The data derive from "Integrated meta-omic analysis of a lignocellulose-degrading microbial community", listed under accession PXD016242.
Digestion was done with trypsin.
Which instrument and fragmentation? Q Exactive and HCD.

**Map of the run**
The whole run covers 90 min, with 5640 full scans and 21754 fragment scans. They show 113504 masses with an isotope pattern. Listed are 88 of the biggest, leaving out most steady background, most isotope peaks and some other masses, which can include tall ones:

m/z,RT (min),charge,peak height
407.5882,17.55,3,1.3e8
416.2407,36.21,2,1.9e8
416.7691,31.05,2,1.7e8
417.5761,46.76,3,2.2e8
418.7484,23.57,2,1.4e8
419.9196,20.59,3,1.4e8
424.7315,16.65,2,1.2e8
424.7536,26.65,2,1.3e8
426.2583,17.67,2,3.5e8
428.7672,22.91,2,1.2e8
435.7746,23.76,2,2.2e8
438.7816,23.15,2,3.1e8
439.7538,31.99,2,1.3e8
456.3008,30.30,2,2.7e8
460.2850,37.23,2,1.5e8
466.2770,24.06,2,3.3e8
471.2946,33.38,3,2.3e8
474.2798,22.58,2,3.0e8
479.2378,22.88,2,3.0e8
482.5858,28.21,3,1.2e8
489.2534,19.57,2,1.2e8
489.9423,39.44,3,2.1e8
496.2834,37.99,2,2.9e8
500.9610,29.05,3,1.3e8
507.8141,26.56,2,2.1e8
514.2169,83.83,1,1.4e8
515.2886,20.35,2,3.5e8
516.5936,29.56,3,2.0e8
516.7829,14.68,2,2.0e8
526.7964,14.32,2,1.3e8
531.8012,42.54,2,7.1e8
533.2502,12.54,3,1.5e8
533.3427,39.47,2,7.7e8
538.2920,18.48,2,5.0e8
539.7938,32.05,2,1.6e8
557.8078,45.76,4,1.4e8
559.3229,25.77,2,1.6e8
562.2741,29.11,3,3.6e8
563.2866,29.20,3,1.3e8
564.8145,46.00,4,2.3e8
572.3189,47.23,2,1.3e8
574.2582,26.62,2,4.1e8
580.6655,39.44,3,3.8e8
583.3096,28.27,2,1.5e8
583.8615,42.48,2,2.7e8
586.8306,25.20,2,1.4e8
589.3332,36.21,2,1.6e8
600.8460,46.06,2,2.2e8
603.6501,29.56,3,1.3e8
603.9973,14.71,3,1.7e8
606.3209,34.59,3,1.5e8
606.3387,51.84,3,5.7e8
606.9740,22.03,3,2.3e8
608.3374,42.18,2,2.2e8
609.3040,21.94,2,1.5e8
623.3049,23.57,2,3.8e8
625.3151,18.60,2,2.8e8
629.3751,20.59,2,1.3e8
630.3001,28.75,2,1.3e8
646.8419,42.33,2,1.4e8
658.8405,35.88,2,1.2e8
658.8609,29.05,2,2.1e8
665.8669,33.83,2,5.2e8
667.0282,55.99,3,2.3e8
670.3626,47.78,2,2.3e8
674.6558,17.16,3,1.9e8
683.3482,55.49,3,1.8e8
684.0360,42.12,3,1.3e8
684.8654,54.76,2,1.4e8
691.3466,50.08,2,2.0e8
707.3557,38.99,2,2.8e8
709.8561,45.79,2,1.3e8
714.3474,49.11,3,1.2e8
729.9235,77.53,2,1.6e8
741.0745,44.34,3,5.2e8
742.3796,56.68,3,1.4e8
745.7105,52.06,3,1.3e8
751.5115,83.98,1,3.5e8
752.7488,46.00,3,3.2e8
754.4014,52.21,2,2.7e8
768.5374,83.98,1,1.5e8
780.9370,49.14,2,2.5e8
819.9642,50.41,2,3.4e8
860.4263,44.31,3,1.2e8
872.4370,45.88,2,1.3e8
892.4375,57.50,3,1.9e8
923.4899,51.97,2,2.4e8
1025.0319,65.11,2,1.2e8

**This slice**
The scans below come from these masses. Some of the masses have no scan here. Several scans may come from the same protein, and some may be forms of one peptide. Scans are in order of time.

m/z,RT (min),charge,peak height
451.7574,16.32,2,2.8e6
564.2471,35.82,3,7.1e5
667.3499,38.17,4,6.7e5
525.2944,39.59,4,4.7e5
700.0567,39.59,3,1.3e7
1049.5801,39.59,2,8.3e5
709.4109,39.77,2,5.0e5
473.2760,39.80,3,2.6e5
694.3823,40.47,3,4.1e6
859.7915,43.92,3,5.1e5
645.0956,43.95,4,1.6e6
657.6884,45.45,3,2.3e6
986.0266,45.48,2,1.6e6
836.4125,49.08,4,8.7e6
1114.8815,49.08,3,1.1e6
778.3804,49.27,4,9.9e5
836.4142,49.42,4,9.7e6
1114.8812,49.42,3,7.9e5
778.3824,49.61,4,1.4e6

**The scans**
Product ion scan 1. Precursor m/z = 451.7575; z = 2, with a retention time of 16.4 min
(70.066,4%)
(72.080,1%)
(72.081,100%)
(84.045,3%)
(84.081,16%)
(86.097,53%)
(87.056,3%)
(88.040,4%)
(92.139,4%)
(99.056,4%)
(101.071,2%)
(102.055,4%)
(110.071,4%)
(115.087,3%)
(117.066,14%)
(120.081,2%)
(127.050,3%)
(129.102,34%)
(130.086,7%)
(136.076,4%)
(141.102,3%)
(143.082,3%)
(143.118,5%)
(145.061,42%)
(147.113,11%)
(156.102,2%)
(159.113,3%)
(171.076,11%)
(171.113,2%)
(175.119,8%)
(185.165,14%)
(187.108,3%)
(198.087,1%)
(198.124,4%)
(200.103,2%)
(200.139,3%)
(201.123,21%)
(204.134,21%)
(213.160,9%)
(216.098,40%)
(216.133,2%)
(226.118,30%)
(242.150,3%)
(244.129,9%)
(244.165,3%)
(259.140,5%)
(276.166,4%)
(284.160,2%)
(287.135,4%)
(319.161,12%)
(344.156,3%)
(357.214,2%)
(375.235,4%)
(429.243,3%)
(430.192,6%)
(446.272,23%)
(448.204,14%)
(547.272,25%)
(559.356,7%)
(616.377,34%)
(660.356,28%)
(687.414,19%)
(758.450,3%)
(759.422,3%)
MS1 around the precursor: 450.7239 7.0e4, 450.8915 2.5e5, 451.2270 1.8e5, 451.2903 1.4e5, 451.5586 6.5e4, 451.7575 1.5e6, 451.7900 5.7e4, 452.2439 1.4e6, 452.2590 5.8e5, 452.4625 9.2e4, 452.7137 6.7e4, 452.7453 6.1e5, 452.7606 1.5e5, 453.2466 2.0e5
Explained peaks: 175.12 [y1 +R], 276.17 [y2 +T], 375.24 [y3 +V], 446.27 [y4 +A], 559.36 [y5 +I], 616.38 [y6 +G], 687.41 [y7 +A], 758.45 [y8 +A], 145.06 [b2 +SG], 216.10 [b3 +A], 287.14 [b4 +A], 344.16 [b5 +G], 259.14 [y2-NH3], 429.24 [y4-NH3], 127.05 [b2-H2O], 198.09 [b3-H2O], 117.07 [a2], 115.09 [AA-CO internal], 143.08 [AA internal], 143.12 [GI-CO internal], 171.11 [GI internal], 200.10 [GAA internal], 201.12 [VT internal], 242.15 [AGI internal], 72.08 [immonium V], 86.10 [immonium L/I]
Likeliest peptide: SGAAGIAVTR
Match confidence: 0.99
Protein: Malic protein NAD-binding protein (Cthe_0344, A3DCA3, Acetivibrio thermocellus)

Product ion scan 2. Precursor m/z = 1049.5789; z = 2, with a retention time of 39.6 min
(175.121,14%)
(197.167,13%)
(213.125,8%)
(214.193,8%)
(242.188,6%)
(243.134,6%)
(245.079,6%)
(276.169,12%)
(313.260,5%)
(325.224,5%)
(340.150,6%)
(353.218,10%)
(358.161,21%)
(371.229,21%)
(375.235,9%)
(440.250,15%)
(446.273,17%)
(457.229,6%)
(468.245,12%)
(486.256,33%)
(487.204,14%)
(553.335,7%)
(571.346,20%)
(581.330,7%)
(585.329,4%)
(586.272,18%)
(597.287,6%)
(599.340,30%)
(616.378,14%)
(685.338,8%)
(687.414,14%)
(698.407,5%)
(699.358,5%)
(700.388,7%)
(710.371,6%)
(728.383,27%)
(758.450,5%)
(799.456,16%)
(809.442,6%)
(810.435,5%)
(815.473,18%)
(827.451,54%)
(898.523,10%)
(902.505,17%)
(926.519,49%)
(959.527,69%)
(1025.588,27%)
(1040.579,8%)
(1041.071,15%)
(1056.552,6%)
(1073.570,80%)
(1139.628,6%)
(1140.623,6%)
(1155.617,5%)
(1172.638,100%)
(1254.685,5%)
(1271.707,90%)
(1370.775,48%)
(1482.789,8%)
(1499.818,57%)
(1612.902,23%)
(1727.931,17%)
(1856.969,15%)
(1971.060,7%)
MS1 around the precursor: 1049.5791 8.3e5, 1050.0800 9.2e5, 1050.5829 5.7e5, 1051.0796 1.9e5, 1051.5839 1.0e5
Relative to scan 1, the neutral mass is about 1195.64 Da heavier. Recurring here: that scan's y1, y2, y3, y4, y6, y7 and y8. Moved by the same mass: scan 1's b4 to 1482.79 (b15 here).
Explained peaks: 175.12 [y1 +R], 276.17 [y2 +T], 375.24 [y3 +V], 446.27 [y4 +A], 616.38 [y6 +GI], 687.41 [y7 +A], 758.45 [y8 +A], 815.47 [y9 +G], 902.51 [y10 +S], 959.53 [y11 +G], 1073.57 [y12 +N], 1172.64 [y13 +V], 1271.71 [y14 +V], 1370.78 [y15 +V], 1499.82 [y16 +E], 1612.90 [y17 +I], 1727.93 [y18 +D], 1856.97 [y19 +E], 242.19 [b2 +KI], 371.23 [b3 +E], 486.26 [b4 +D], 599.34 [b5 +I], 728.38 [b6 +E], 827.45 [b7 +V], 926.52 [b8 +V], 1025.59 [b9 +V], 1139.63 [b10 +N], 1482.79 [b15], 1056.55 [y12-NH3], 1155.62 [y13-NH3], 1254.69 [y14-NH3], 353.22 [b3-H2O], 468.25 [b4-H2O], 581.33 [b5-H2O], 710.37 [b6-H2O], 809.44 [b7-H2O], 214.19 [a2], 571.35 [a5], 700.39 [a6], 799.46 [a7], 898.52 [a8], 1040.58 [prec-H2O^2], 1041.07 [prec-NH3^2], 243.13 [IE internal], 245.08 [ED internal], 340.15 [IED-H2O internal], 358.16 [IED internal], 457.23 [DIEV internal], 487.20 [EDIE internal], 1140.62 [b10 M+1]
Likeliest peptide: KIEDIEVVVNGSGAAGIAVTR
Match confidence: 0.99
Protein: Malic protein NAD-binding protein (Cthe_0344, A3DCA3, Acetivibrio thermocellus)

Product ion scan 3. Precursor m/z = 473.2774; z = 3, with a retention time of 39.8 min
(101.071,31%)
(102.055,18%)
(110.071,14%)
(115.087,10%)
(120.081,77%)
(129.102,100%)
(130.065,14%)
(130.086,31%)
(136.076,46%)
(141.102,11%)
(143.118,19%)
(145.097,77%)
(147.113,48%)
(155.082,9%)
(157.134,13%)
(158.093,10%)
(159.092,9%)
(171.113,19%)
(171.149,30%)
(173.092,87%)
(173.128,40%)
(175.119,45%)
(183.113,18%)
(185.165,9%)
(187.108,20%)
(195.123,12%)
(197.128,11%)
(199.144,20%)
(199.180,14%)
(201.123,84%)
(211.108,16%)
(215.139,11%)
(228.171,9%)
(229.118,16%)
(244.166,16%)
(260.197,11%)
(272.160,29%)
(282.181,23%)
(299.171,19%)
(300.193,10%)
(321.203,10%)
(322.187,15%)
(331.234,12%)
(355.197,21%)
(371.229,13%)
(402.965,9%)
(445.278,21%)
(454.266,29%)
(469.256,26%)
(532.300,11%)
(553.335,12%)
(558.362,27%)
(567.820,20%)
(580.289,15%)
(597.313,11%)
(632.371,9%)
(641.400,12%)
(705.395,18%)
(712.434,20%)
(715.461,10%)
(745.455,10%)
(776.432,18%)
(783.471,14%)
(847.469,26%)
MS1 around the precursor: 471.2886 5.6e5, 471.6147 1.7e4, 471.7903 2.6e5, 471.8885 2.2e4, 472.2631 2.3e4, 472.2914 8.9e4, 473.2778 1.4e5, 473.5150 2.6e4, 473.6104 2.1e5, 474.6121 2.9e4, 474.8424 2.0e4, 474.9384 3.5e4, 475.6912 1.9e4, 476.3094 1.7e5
Explained peaks: 147.11 [y1 +K], 260.20 [y2 +L], 331.23 [y3 +A], 445.28 [y4 +N], 558.36 [y5 +I], 705.40 [y6 +M[Oxidation]], 776.43 [y7 +A], 847.47 [y8 +A], 173.09 [b2 +TA], 272.16 [b3 +V], 371.23 [b4 +V], 129.10 [y1-H2O], 130.09 [y1-NH3], 641.40 [y6-CH4SO], 712.43 [y7-CH4SO], 783.47 [y8-CH4SO], 155.08 [b2-H2O], 454.27 [b5-H2O], 553.34 [b6-H2O], 145.10 [a2], 244.17 [a3], 282.18 [VVT-H2O internal], 299.17 [INA internal], 300.19 [VVT internal]
Likeliest peptide: TAVVTVAAM[Oxidation]INALK
Match confidence: 0.99
Protein: Malic protein NAD-binding protein (Cthe_0344, A3DCA3, Acetivibrio thermocellus)

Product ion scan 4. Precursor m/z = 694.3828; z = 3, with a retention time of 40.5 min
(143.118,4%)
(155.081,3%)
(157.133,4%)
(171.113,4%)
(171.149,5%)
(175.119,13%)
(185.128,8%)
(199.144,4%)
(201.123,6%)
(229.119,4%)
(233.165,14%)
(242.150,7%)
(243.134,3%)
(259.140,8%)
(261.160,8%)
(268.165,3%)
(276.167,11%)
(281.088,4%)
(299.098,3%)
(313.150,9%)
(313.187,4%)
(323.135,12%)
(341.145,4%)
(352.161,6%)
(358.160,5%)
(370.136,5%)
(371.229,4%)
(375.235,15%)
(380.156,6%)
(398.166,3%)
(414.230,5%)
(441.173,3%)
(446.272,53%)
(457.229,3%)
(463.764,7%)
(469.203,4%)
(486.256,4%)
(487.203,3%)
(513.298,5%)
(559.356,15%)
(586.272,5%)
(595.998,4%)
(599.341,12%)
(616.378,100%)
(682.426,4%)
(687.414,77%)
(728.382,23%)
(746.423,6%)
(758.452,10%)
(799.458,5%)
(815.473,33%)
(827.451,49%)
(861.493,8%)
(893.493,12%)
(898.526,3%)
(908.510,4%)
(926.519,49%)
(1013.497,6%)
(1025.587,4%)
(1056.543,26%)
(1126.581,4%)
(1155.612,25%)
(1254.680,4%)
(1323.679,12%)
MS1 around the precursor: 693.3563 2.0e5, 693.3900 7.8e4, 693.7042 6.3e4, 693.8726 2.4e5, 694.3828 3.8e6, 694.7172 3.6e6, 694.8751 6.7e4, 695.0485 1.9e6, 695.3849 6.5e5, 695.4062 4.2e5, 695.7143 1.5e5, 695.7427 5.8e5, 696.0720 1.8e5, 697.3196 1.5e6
Relative to scan 2, this peptide measures about 17.02 Da lighter. Recurring here: scan 2's y1, y2, y3, y4, y6, y7, y8 and y9. Shifted by that mass: that scan's y12 to 1056.54, y13 to 1155.61, y14 to 1254.68.
Explained peaks: 175.12 [y1 +R], 276.17 [y2 +T], 375.24 [y3 +V], 446.27 [y4 +A], 559.36 [y5 +I], 616.38 [y6 +G], 687.41 [y7 +A], 758.45 [y8 +A], 815.47 [y9 +G], 1056.54 [y12 +N[Ammonia-loss]GS], 1155.61 [y13 +V], 1254.68 [y14 +V], 371.23 [b3 +KIE], 486.26 [b4 +D], 599.34 [b5 +I], 728.38 [b6 +E], 827.45 [b7 +V], 414.23 [b7^2], 926.52 [b8 +V], 463.76 [b8^2], 1025.59 [b9 +V], 513.30 [b9^2], 1323.68 [b13], 259.14 [y2-NH3], 908.51 [b8-H2O], 799.46 [a7], 898.53 [a8], 143.12 [GI-CO internal], 157.13 [IA-CO internal], 171.11 [GI internal], 171.15 [VV-CO internal], 185.13 [IA internal], 199.14 [VV internal], 201.12 [VT internal], 229.12 [DI internal], 242.15 [AGI internal], 243.13 [IE internal], 299.10 [N[Ammonia-loss]GSG internal], 313.19 [AAGI internal], 341.15 [VN[Ammonia-loss]GS internal], 358.16 [IED internal], 457.23 [DIEV internal], 487.20 [EDIE internal]
Likeliest peptide: KIEDIEVVVN[Ammonia-loss]GSGAAGIAVTR
Match confidence: 0.70
Runners-up: none of these (0.30)
Protein: Malic protein NAD-binding protein (Cthe_0344, A3DCA3, Acetivibrio thermocellus), if the peptide is right

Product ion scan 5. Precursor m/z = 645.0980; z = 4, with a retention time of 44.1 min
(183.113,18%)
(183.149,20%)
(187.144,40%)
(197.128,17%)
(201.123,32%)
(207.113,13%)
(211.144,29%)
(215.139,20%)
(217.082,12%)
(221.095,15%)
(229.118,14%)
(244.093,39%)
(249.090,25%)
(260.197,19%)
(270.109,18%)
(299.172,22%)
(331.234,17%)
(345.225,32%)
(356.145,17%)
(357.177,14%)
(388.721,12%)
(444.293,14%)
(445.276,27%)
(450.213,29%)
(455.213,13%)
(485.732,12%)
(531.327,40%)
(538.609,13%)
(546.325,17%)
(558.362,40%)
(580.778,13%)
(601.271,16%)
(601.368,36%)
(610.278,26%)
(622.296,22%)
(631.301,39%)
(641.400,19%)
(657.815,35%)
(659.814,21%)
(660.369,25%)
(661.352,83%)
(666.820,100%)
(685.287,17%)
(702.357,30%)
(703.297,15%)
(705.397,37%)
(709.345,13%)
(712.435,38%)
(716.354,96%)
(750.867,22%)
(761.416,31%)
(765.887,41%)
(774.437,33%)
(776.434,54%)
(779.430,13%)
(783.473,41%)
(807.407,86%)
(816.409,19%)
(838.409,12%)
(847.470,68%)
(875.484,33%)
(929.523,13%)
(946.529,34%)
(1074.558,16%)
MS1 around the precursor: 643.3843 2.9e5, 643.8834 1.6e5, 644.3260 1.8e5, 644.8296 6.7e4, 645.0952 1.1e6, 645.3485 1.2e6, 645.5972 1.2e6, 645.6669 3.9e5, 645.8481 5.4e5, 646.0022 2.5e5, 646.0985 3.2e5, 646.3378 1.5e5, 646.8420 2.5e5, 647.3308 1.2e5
Against scan 3, the neutral mass is about 1159.55 Da heavier. Shared peaks include that scan's y2, y3, y4, y5, y6, y7 and y8.
Explained peaks: 260.20 [y2 +LK], 331.23 [y3 +A], 445.28 [y4 +N], 558.36 [y5 +I], 705.40 [y6 +M[Oxidation]], 776.43 [y7 +A], 388.72 [y7^2], 847.47 [y8 +A], 211.14 [b2 +IP], 838.41 [b7], 580.78 [b10^2 +QHG], 631.30 [b11^2 +T], 666.82 [b12^2 +A], 716.35 [b13^2 +V], 765.89 [b14^2 +V], 816.41 [b15^2 +T], 641.40 [y6-CH4SO], 712.44 [y7-CH4SO], 783.47 [y8-CH4SO], 622.30 [b11-H2O^2], 657.82 [b12-H2O^2], 807.41 [b15-H2O^2], 183.15 [a2], 183.11 [VT-H2O internal], 201.12 [VT internal], 244.09 [DQ internal], 299.17 [INA internal]
Likeliest peptide: IPIFHDDQHGTAVVTVAAM[Oxidation]INALK
Match confidence: 0.99
Protein: Malic protein NAD-binding protein (Cthe_0344, A3DCA3, Acetivibrio thermocellus)

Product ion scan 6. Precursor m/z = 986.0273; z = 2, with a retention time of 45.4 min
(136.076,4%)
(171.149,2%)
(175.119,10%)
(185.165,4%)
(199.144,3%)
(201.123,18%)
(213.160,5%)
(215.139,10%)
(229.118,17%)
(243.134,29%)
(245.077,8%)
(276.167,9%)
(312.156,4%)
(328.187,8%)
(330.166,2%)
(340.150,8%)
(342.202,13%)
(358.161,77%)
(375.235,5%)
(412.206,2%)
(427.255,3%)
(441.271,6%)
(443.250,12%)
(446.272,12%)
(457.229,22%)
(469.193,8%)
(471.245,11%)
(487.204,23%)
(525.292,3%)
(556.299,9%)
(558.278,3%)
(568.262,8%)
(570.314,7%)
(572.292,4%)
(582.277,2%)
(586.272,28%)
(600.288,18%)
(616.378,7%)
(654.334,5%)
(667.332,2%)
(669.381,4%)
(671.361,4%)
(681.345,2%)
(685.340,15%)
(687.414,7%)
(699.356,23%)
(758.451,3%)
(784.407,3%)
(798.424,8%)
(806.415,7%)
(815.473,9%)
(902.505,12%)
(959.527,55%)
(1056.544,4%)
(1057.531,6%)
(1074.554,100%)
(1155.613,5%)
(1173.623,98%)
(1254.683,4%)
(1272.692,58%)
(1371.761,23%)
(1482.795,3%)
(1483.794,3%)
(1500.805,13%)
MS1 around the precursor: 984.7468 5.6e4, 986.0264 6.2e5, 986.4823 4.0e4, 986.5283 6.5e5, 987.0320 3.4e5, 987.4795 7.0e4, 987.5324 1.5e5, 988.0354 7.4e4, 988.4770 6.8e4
Compared with scan 2, the neutral mass is about 127.10 Da lighter. Recurring here: that scan's y3, y4, y6, y7, y8, y9, y10 and y11.
Explained peaks: 175.12 [y1 +R], 276.17 [y2 +T], 375.24 [y3 +V], 446.27 [y4 +A], 616.38 [y6 +GI], 687.41 [y7 +A], 758.45 [y8 +A], 815.47 [y9 +G], 902.51 [y10 +S], 959.53 [y11 +G], 1074.55 [y12 +N[Deamidated]], 1173.62 [y13 +V], 1272.69 [y14 +V], 1371.76 [y15 +V], 1500.81 [y16 +E], 243.13 [b2 +IE], 358.16 [b3 +D], 471.25 [b4 +I], 600.29 [b5 +E], 699.36 [b6 +V], 798.42 [b7 +V], 1056.54 [y12-H2O], 1057.53 [y12-NH3], 1155.61 [y13-H2O], 1254.68 [y14-H2O], 1482.80 [y16-H2O], 340.15 [b3-H2O], 582.28 [b5-H2O], 681.35 [b6-H2O], 215.14 [a2], 330.17 [a3], 443.25 [a4], 572.29 [a5], 671.36 [a6], 171.15 [VV-CO internal], 199.14 [VV internal], 201.12 [VT internal], 229.12 [DI internal], 245.08 [ED internal], 328.19 [EVV internal], 342.20 [IEV internal], 427.26 [EVVV internal], 441.27 [IEVV internal], 457.23 [DIEV internal], 487.20 [EDIE internal], 1483.79 [y16-H2O M+1]
Likeliest peptide: IEDIEVVVN[Deamidated]GSGAAGIAVTR
Match confidence: 0.99
Protein: Malic protein NAD-binding protein (Cthe_0344, A3DCA3, Acetivibrio thermocellus)

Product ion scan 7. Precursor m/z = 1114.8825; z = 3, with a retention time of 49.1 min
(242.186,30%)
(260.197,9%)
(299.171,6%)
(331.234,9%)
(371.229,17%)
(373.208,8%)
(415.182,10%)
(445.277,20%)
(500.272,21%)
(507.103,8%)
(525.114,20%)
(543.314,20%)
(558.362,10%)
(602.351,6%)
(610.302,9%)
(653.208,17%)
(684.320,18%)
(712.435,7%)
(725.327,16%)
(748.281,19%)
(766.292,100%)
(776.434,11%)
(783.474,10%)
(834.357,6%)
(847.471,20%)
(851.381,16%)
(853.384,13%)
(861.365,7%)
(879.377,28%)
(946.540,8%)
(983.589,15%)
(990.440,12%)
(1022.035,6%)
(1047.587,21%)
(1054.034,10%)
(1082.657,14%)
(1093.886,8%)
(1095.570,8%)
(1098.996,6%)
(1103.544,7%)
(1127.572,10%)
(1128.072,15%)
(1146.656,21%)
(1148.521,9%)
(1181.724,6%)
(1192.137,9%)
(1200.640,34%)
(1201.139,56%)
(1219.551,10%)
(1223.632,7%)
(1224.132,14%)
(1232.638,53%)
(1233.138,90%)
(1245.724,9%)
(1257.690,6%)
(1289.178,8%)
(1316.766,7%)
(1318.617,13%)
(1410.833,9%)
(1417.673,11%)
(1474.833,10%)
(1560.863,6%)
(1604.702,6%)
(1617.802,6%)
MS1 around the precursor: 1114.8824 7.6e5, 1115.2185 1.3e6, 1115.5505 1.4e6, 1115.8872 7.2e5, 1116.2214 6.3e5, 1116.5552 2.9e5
Against scan 5, this peptide measures about 765.26 Da heavier. Recurring here: scan 5's y2, y3, y4, y5, y7 and y8. Moved by the same mass, divided by the ion's charge: scan 5's b13^2 to 1099.00 (b19^2 here), b14^2 to 1148.52 (b20^2 here).
Explained peaks: 260.20 [y2 +LK], 331.23 [y3 +A], 445.28 [y4 +N], 558.36 [y5 +I], 776.43 [y7 +AM[Oxidation]], 847.47 [y8 +A], 946.54 [y9 +V], 1047.59 [y10 +T], 1146.66 [y11 +V], 1245.72 [y12 +V], 1316.77 [y13 +A], 1474.83 [y15 +GT], 1054.03 [y20^2], 1127.57 [y21^2 +F], 1232.64 [y23^2 +PI], 1289.18 [y24^2 +I], 242.19 [b2 +LK], 371.23 [b3 +E], 500.27 [b4 +E], 766.29 [b6 +C[Trioxidation]D], 879.38 [b7 +I], 1099.00 [b19^2], 1148.52 [b20^2 +V], 712.44 [y7-CH4SO], 783.47 [y8-CH4SO], 983.59 [y10-CH4SO], 1082.66 [y11-CH4SO], 1181.72 [y12-CH4SO], 1410.83 [y15-CH4SO], 1022.04 [y20-CH4SO^2], 1095.57 [y21-CH4SO^2], 1200.64 [y23-CH4SO^2], 1223.63 [y23-H2O^2], 1224.13 [y23-NH3^2], 748.28 [b6-H2O], 861.37 [b7-H2O], 1219.55 [b10-NH3], 851.38 [a7], 299.17 [INA internal], 525.11 [EEC[Trioxidation]D internal], 610.30 [PIFHD internal], 725.33 [PIFHDD internal], 1128.07 [y21^2 M+1], 1201.14 [y23-CH4SO^2 M+1], 1233.14 [y23^2 M+1]
Likeliest peptide: LKEEC[Trioxidation]DIPIFHDDQHGTAVVTVAAM[Oxidation]INALK
Match confidence: 0.90
Protein: Malic protein NAD-binding protein (Cthe_0344, A3DCA3, Acetivibrio thermocellus)

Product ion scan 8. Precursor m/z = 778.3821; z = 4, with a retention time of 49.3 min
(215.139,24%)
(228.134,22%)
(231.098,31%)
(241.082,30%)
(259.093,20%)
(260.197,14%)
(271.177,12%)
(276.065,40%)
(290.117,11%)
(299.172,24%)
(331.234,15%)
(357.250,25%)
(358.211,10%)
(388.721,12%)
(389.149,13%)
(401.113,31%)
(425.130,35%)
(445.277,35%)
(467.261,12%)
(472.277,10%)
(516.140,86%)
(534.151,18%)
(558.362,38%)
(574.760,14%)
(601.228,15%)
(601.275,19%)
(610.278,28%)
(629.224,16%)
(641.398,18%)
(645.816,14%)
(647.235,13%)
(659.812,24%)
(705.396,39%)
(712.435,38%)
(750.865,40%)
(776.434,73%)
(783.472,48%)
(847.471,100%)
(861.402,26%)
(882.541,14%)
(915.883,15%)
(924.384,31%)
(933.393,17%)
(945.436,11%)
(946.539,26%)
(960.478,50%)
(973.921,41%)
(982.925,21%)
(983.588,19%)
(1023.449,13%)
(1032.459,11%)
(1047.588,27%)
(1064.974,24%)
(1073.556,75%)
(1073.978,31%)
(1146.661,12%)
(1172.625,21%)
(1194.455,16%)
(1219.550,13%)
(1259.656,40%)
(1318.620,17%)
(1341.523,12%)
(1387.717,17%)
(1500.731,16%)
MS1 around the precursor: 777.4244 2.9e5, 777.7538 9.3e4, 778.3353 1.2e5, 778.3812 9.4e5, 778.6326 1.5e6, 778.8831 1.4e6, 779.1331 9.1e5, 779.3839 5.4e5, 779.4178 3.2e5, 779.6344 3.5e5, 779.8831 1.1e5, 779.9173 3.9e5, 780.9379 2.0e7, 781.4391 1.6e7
Relative to scan 5, the neutral mass is about 533.14 Da heavier. The peaks in common include scan 5's y2, y3, y4, y5, y6, y7, y7^2 and y8. Moved by the same mass, divided by the ion's charge: scan 5's b12^2 to 933.39 (b16^2 here), b13^2 to 982.93 (b17^2 here), b14^2 to 1032.46 (b18^2 here).
Explained peaks: 260.20 [y2 +LK], 331.23 [y3 +A], 445.28 [y4 +N], 558.36 [y5 +I], 705.40 [y6 +M[Oxidation]], 776.43 [y7 +A], 388.72 [y7^2], 847.47 [y8 +A], 946.54 [y9 +V], 1047.59 [y10 +T], 1146.66 [y11 +V], 259.09 [b2 +EE], 534.15 [b4 +C[Carbamidomethyl]D], 647.24 [b5 +I], 933.39 [b16^2], 982.93 [b17^2 +V], 1032.46 [b18^2 +V], 641.40 [y6-CH4SO], 712.44 [y7-CH4SO], 783.47 [y8-CH4SO], 882.54 [y9-CH4SO], 983.59 [y10-CH4SO], 241.08 [b2-H2O], 401.11 [b3-H2O], 516.14 [b4-H2O], 629.22 [b5-H2O], 924.38 [b16-H2O^2], 973.92 [b17-H2O^2], 1023.45 [b18-H2O^2], 1073.98 [b19-H2O^2], 231.10 [a2], 228.13 [IN internal], 276.07 [C[Carbamidomethyl]D internal], 290.12 [AAM[Oxidation] internal], 299.17 [INA internal], 358.21 [PIF internal], 389.15 [C[Carbamidomethyl]DI internal]
Likeliest peptide: EEC[Carbamidomethyl]DIPIFHDDQHGTAVVTVAAM[Oxidation]INALK
Match confidence: 0.99
Protein: Malic protein NAD-binding protein (Cthe_0344, A3DCA3, Acetivibrio thermocellus)

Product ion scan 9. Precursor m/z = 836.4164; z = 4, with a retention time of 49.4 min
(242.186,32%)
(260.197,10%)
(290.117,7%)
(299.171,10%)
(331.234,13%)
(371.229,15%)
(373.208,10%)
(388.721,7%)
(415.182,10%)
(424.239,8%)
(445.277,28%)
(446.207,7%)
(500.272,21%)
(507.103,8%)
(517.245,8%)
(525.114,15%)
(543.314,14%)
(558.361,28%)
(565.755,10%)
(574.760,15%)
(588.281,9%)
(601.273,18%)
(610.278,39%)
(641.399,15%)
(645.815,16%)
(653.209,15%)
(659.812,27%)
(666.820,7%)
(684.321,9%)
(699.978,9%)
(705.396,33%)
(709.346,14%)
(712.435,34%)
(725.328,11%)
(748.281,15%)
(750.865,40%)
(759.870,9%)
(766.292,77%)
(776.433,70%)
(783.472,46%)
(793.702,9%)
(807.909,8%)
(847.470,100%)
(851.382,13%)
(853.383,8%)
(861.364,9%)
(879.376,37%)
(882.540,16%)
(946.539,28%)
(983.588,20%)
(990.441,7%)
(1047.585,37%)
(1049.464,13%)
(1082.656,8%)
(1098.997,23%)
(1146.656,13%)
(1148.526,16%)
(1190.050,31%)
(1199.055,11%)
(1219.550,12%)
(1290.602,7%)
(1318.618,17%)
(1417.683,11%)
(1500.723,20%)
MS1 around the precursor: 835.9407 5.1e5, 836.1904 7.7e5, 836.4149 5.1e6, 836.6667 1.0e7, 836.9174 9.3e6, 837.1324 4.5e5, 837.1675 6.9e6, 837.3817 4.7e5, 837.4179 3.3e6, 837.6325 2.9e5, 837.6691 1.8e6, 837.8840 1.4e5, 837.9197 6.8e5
The same neutral mass as scan 7, at another charge and at about the same time. Shared peaks include scan 7's y3, y4, y5, y7, y8, y9, y10 and y11.
Explained peaks: 260.20 [y2 +LK], 331.23 [y3 +A], 445.28 [y4 +N], 558.36 [y5 +I], 705.40 [y6 +M[Oxidation]], 776.43 [y7 +A], 388.72 [y7^2], 847.47 [y8 +A], 424.24 [y8^2], 946.54 [y9 +V], 1047.59 [y10 +T], 1146.66 [y11 +V], 242.19 [b2 +LK], 371.23 [b3 +E], 500.27 [b4 +E], 766.29 [b6 +C[Trioxidation]D], 879.38 [b7 +I], 1049.46 [b18^2], 699.98 [b18^3], 1099.00 [b19^2 +V], 1148.53 [b20^2 +V], 1199.06 [b21^2 +T], 641.40 [y6-CH4SO], 712.44 [y7-CH4SO], 783.47 [y8-CH4SO], 882.54 [y9-CH4SO], 983.59 [y10-CH4SO], 1082.66 [y11-CH4SO], 748.28 [b6-H2O], 861.36 [b7-H2O], 1219.55 [b10-NH3], 610.28 [b10-NH3^2], 1190.05 [b21-H2O^2], 851.38 [a7], 290.12 [AAM[Oxidation] internal], 299.17 [INA internal], 446.21 [AM[Oxidation]IN internal], 525.11 [EEC[Trioxidation]D internal], 725.33 [PIFHDD internal]
Likeliest peptide: LKEEC[Trioxidation]DIPIFHDDQHGTAVVTVAAM[Oxidation]INALK
Match confidence: 0.85
Runners-up: none of these (0.15)
Protein: Malic protein NAD-binding protein (Cthe_0344, A3DCA3, Acetivibrio thermocellus)

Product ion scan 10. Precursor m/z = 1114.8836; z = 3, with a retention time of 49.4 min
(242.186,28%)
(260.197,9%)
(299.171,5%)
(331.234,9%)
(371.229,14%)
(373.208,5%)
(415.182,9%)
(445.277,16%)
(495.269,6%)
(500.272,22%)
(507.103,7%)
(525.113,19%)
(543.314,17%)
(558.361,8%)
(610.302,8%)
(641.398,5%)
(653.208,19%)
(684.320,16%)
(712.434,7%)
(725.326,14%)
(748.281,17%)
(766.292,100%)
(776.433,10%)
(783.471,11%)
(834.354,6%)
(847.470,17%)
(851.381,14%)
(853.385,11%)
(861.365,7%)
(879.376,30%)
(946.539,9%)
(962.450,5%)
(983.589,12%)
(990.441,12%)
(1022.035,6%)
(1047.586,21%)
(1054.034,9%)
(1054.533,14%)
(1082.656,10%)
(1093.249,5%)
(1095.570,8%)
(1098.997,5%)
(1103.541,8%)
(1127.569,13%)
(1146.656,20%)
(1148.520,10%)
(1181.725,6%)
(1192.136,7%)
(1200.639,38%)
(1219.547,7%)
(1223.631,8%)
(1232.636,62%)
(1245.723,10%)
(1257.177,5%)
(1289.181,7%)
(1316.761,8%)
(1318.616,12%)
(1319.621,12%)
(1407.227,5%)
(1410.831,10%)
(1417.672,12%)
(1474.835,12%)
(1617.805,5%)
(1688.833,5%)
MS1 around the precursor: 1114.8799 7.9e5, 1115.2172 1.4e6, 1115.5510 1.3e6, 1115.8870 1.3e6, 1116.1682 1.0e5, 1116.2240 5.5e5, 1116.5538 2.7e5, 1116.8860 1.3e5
Same precursor as scan 7 and at about the same time. Recurring here: scan 7's y11, y12, y13, y15, y20^2, y21^2, y23^2 and y24^2.
Explained peaks: 260.20 [y2 +LK], 331.23 [y3 +A], 445.28 [y4 +N], 558.36 [y5 +I], 776.43 [y7 +AM[Oxidation]], 847.47 [y8 +A], 946.54 [y9 +V], 1047.59 [y10 +T], 1146.66 [y11 +V], 1245.72 [y12 +V], 1316.76 [y13 +A], 1474.84 [y15 +GT], 1054.03 [y20^2], 1127.57 [y21^2 +F], 1232.64 [y23^2 +PI], 1289.18 [y24^2 +I], 242.19 [b2 +LK], 371.23 [b3 +E], 500.27 [b4 +E], 766.29 [b6 +C[Trioxidation]D], 879.38 [b7 +I], 1099.00 [b19^2], 1319.62 [b24^2], 641.40 [y6-CH4SO], 712.43 [y7-CH4SO], 783.47 [y8-CH4SO], 983.59 [y10-CH4SO], 1082.66 [y11-CH4SO], 1181.73 [y12-CH4SO], 1410.83 [y15-CH4SO], 1022.04 [y20-CH4SO^2], 1095.57 [y21-CH4SO^2], 1200.64 [y23-CH4SO^2], 1223.63 [y23-H2O^2], 1257.18 [y24-CH4SO^2], 748.28 [b6-H2O], 861.37 [b7-H2O], 1219.55 [b10-NH3], 851.38 [a7], 299.17 [INA internal], 495.27 [PIFH internal], 525.11 [EEC[Trioxidation]D internal], 610.30 [PIFHD internal], 725.33 [PIFHDD internal], 1054.53 [y20^2 M+1]
Likeliest peptide: LKEEC[Trioxidation]DIPIFHDDQHGTAVVTVAAM[Oxidation]INALK
Match confidence: 0.90
Protein: Malic protein NAD-binding protein (Cthe_0344, A3DCA3, Acetivibrio thermocellus)

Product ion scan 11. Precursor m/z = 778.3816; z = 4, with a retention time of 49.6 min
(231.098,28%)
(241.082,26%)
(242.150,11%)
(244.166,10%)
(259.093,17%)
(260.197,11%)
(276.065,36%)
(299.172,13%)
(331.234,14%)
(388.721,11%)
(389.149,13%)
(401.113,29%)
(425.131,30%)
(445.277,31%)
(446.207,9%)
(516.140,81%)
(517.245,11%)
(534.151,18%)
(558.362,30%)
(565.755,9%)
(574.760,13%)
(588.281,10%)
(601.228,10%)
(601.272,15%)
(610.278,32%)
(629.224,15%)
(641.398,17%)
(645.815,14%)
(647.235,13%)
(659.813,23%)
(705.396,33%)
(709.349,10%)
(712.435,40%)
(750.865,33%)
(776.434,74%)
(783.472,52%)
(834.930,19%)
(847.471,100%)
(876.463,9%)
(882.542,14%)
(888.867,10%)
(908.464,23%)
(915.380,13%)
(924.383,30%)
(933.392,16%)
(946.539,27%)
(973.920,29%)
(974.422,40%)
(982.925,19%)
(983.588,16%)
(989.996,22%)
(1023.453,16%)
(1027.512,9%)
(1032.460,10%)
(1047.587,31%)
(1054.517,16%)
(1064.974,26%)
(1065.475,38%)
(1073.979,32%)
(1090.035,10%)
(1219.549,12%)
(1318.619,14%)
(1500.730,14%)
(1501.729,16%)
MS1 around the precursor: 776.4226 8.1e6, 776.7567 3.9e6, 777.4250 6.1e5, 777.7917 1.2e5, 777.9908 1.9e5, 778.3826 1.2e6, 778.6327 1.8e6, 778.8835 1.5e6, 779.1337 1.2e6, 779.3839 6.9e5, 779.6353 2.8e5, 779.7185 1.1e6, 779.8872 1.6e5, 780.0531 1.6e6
The same precursor as scan 8 and at about the same time. The peaks in common include scan 8's y4, y5, y6, y7, y7^2, y8, y9 and y10.
Explained peaks: 260.20 [y2 +LK], 331.23 [y3 +A], 445.28 [y4 +N], 558.36 [y5 +I], 705.40 [y6 +M[Oxidation]], 776.43 [y7 +A], 388.72 [y7^2], 847.47 [y8 +A], 946.54 [y9 +V], 1047.59 [y10 +T], 259.09 [b2 +EE], 534.15 [b4 +C[Carbamidomethyl]D], 647.24 [b5 +I], 933.39 [b16^2], 982.93 [b17^2 +V], 1032.46 [b18^2 +V], 641.40 [y6-CH4SO], 712.44 [y7-CH4SO], 783.47 [y8-CH4SO], 882.54 [y9-CH4SO], 983.59 [y10-CH4SO], 241.08 [b2-H2O], 401.11 [b3-H2O], 516.14 [b4-H2O], 629.22 [b5-H2O], 888.87 [b15-H2O^2], 924.38 [b16-H2O^2], 973.92 [b17-H2O^2], 1023.45 [b18-H2O^2], 1073.98 [b19-H2O^2], 231.10 [a2], 242.15 [VAA internal], 276.07 [C[Carbamidomethyl]D internal], 299.17 [INA internal], 389.15 [C[Carbamidomethyl]DI internal], 446.21 [AM[Oxidation]IN internal], 974.42 [b17-H2O^2 M+1]
Likeliest peptide: EEC[Carbamidomethyl]DIPIFHDDQHGTAVVTVAAM[Oxidation]INALK
Match confidence: 0.99
Protein: Malic protein NAD-binding protein (Cthe_0344, A3DCA3, Acetivibrio thermocellus)

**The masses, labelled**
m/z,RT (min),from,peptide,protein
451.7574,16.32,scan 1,SGAAGIAVTR,Malic protein NAD-binding protein (A3DCA3)
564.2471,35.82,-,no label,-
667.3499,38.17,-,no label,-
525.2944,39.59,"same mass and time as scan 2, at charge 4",KIEDIEVVVNGSGAAGIAVTR,Malic protein NAD-binding protein (A3DCA3)
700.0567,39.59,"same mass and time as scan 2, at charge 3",KIEDIEVVVNGSGAAGIAVTR,Malic protein NAD-binding protein (A3DCA3)
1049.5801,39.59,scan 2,KIEDIEVVVNGSGAAGIAVTR,Malic protein NAD-binding protein (A3DCA3)
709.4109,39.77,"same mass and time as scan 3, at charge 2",TAVVTVAAM[Oxidation]INALK,Malic protein NAD-binding protein (A3DCA3)
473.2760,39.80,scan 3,TAVVTVAAM[Oxidation]INALK,Malic protein NAD-binding protein (A3DCA3)
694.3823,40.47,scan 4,KIEDIEVVVN[Ammonia-loss]GSGAAGIAVTR (uncertain),"Malic protein NAD-binding protein (A3DCA3), if the peptide is right"
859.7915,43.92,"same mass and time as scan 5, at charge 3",IPIFHDDQHGTAVVTVAAM[Oxidation]INALK,Malic protein NAD-binding protein (A3DCA3)
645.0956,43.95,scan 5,IPIFHDDQHGTAVVTVAAM[Oxidation]INALK,Malic protein NAD-binding protein (A3DCA3)
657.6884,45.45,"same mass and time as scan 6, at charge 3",IEDIEVVVN[Deamidated]GSGAAGIAVTR,Malic protein NAD-binding protein (A3DCA3)
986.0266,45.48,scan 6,IEDIEVVVN[Deamidated]GSGAAGIAVTR,Malic protein NAD-binding protein (A3DCA3)
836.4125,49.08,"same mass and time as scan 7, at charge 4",LKEEC[Trioxidation]DIPIFHDDQHGTAVVTVAAM[Oxidation]INALK,Malic protein NAD-binding protein (A3DCA3)
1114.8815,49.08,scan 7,LKEEC[Trioxidation]DIPIFHDDQHGTAVVTVAAM[Oxidation]INALK,Malic protein NAD-binding protein (A3DCA3)
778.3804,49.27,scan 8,EEC[Carbamidomethyl]DIPIFHDDQHGTAVVTVAAM[Oxidation]INALK,Malic protein NAD-binding protein (A3DCA3)
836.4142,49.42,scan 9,LKEEC[Trioxidation]DIPIFHDDQHGTAVVTVAAM[Oxidation]INALK,Malic protein NAD-binding protein (A3DCA3)
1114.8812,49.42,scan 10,LKEEC[Trioxidation]DIPIFHDDQHGTAVVTVAAM[Oxidation]INALK,Malic protein NAD-binding protein (A3DCA3)
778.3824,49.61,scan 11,EEC[Carbamidomethyl]DIPIFHDDQHGTAVVTVAAM[Oxidation]INALK,Malic protein NAD-binding protein (A3DCA3)

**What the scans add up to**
- Scans 1, 2, 3, 5, 6, 7, 8, 9, 10 and 11: 7 peptides of Malic protein NAD-binding protein (Cthe_0344, A3DCA3, Acetivibrio thermocellus). These scans cover residues 147-176 and 181-201 of its 390 residues. Scan 4 may belong here too.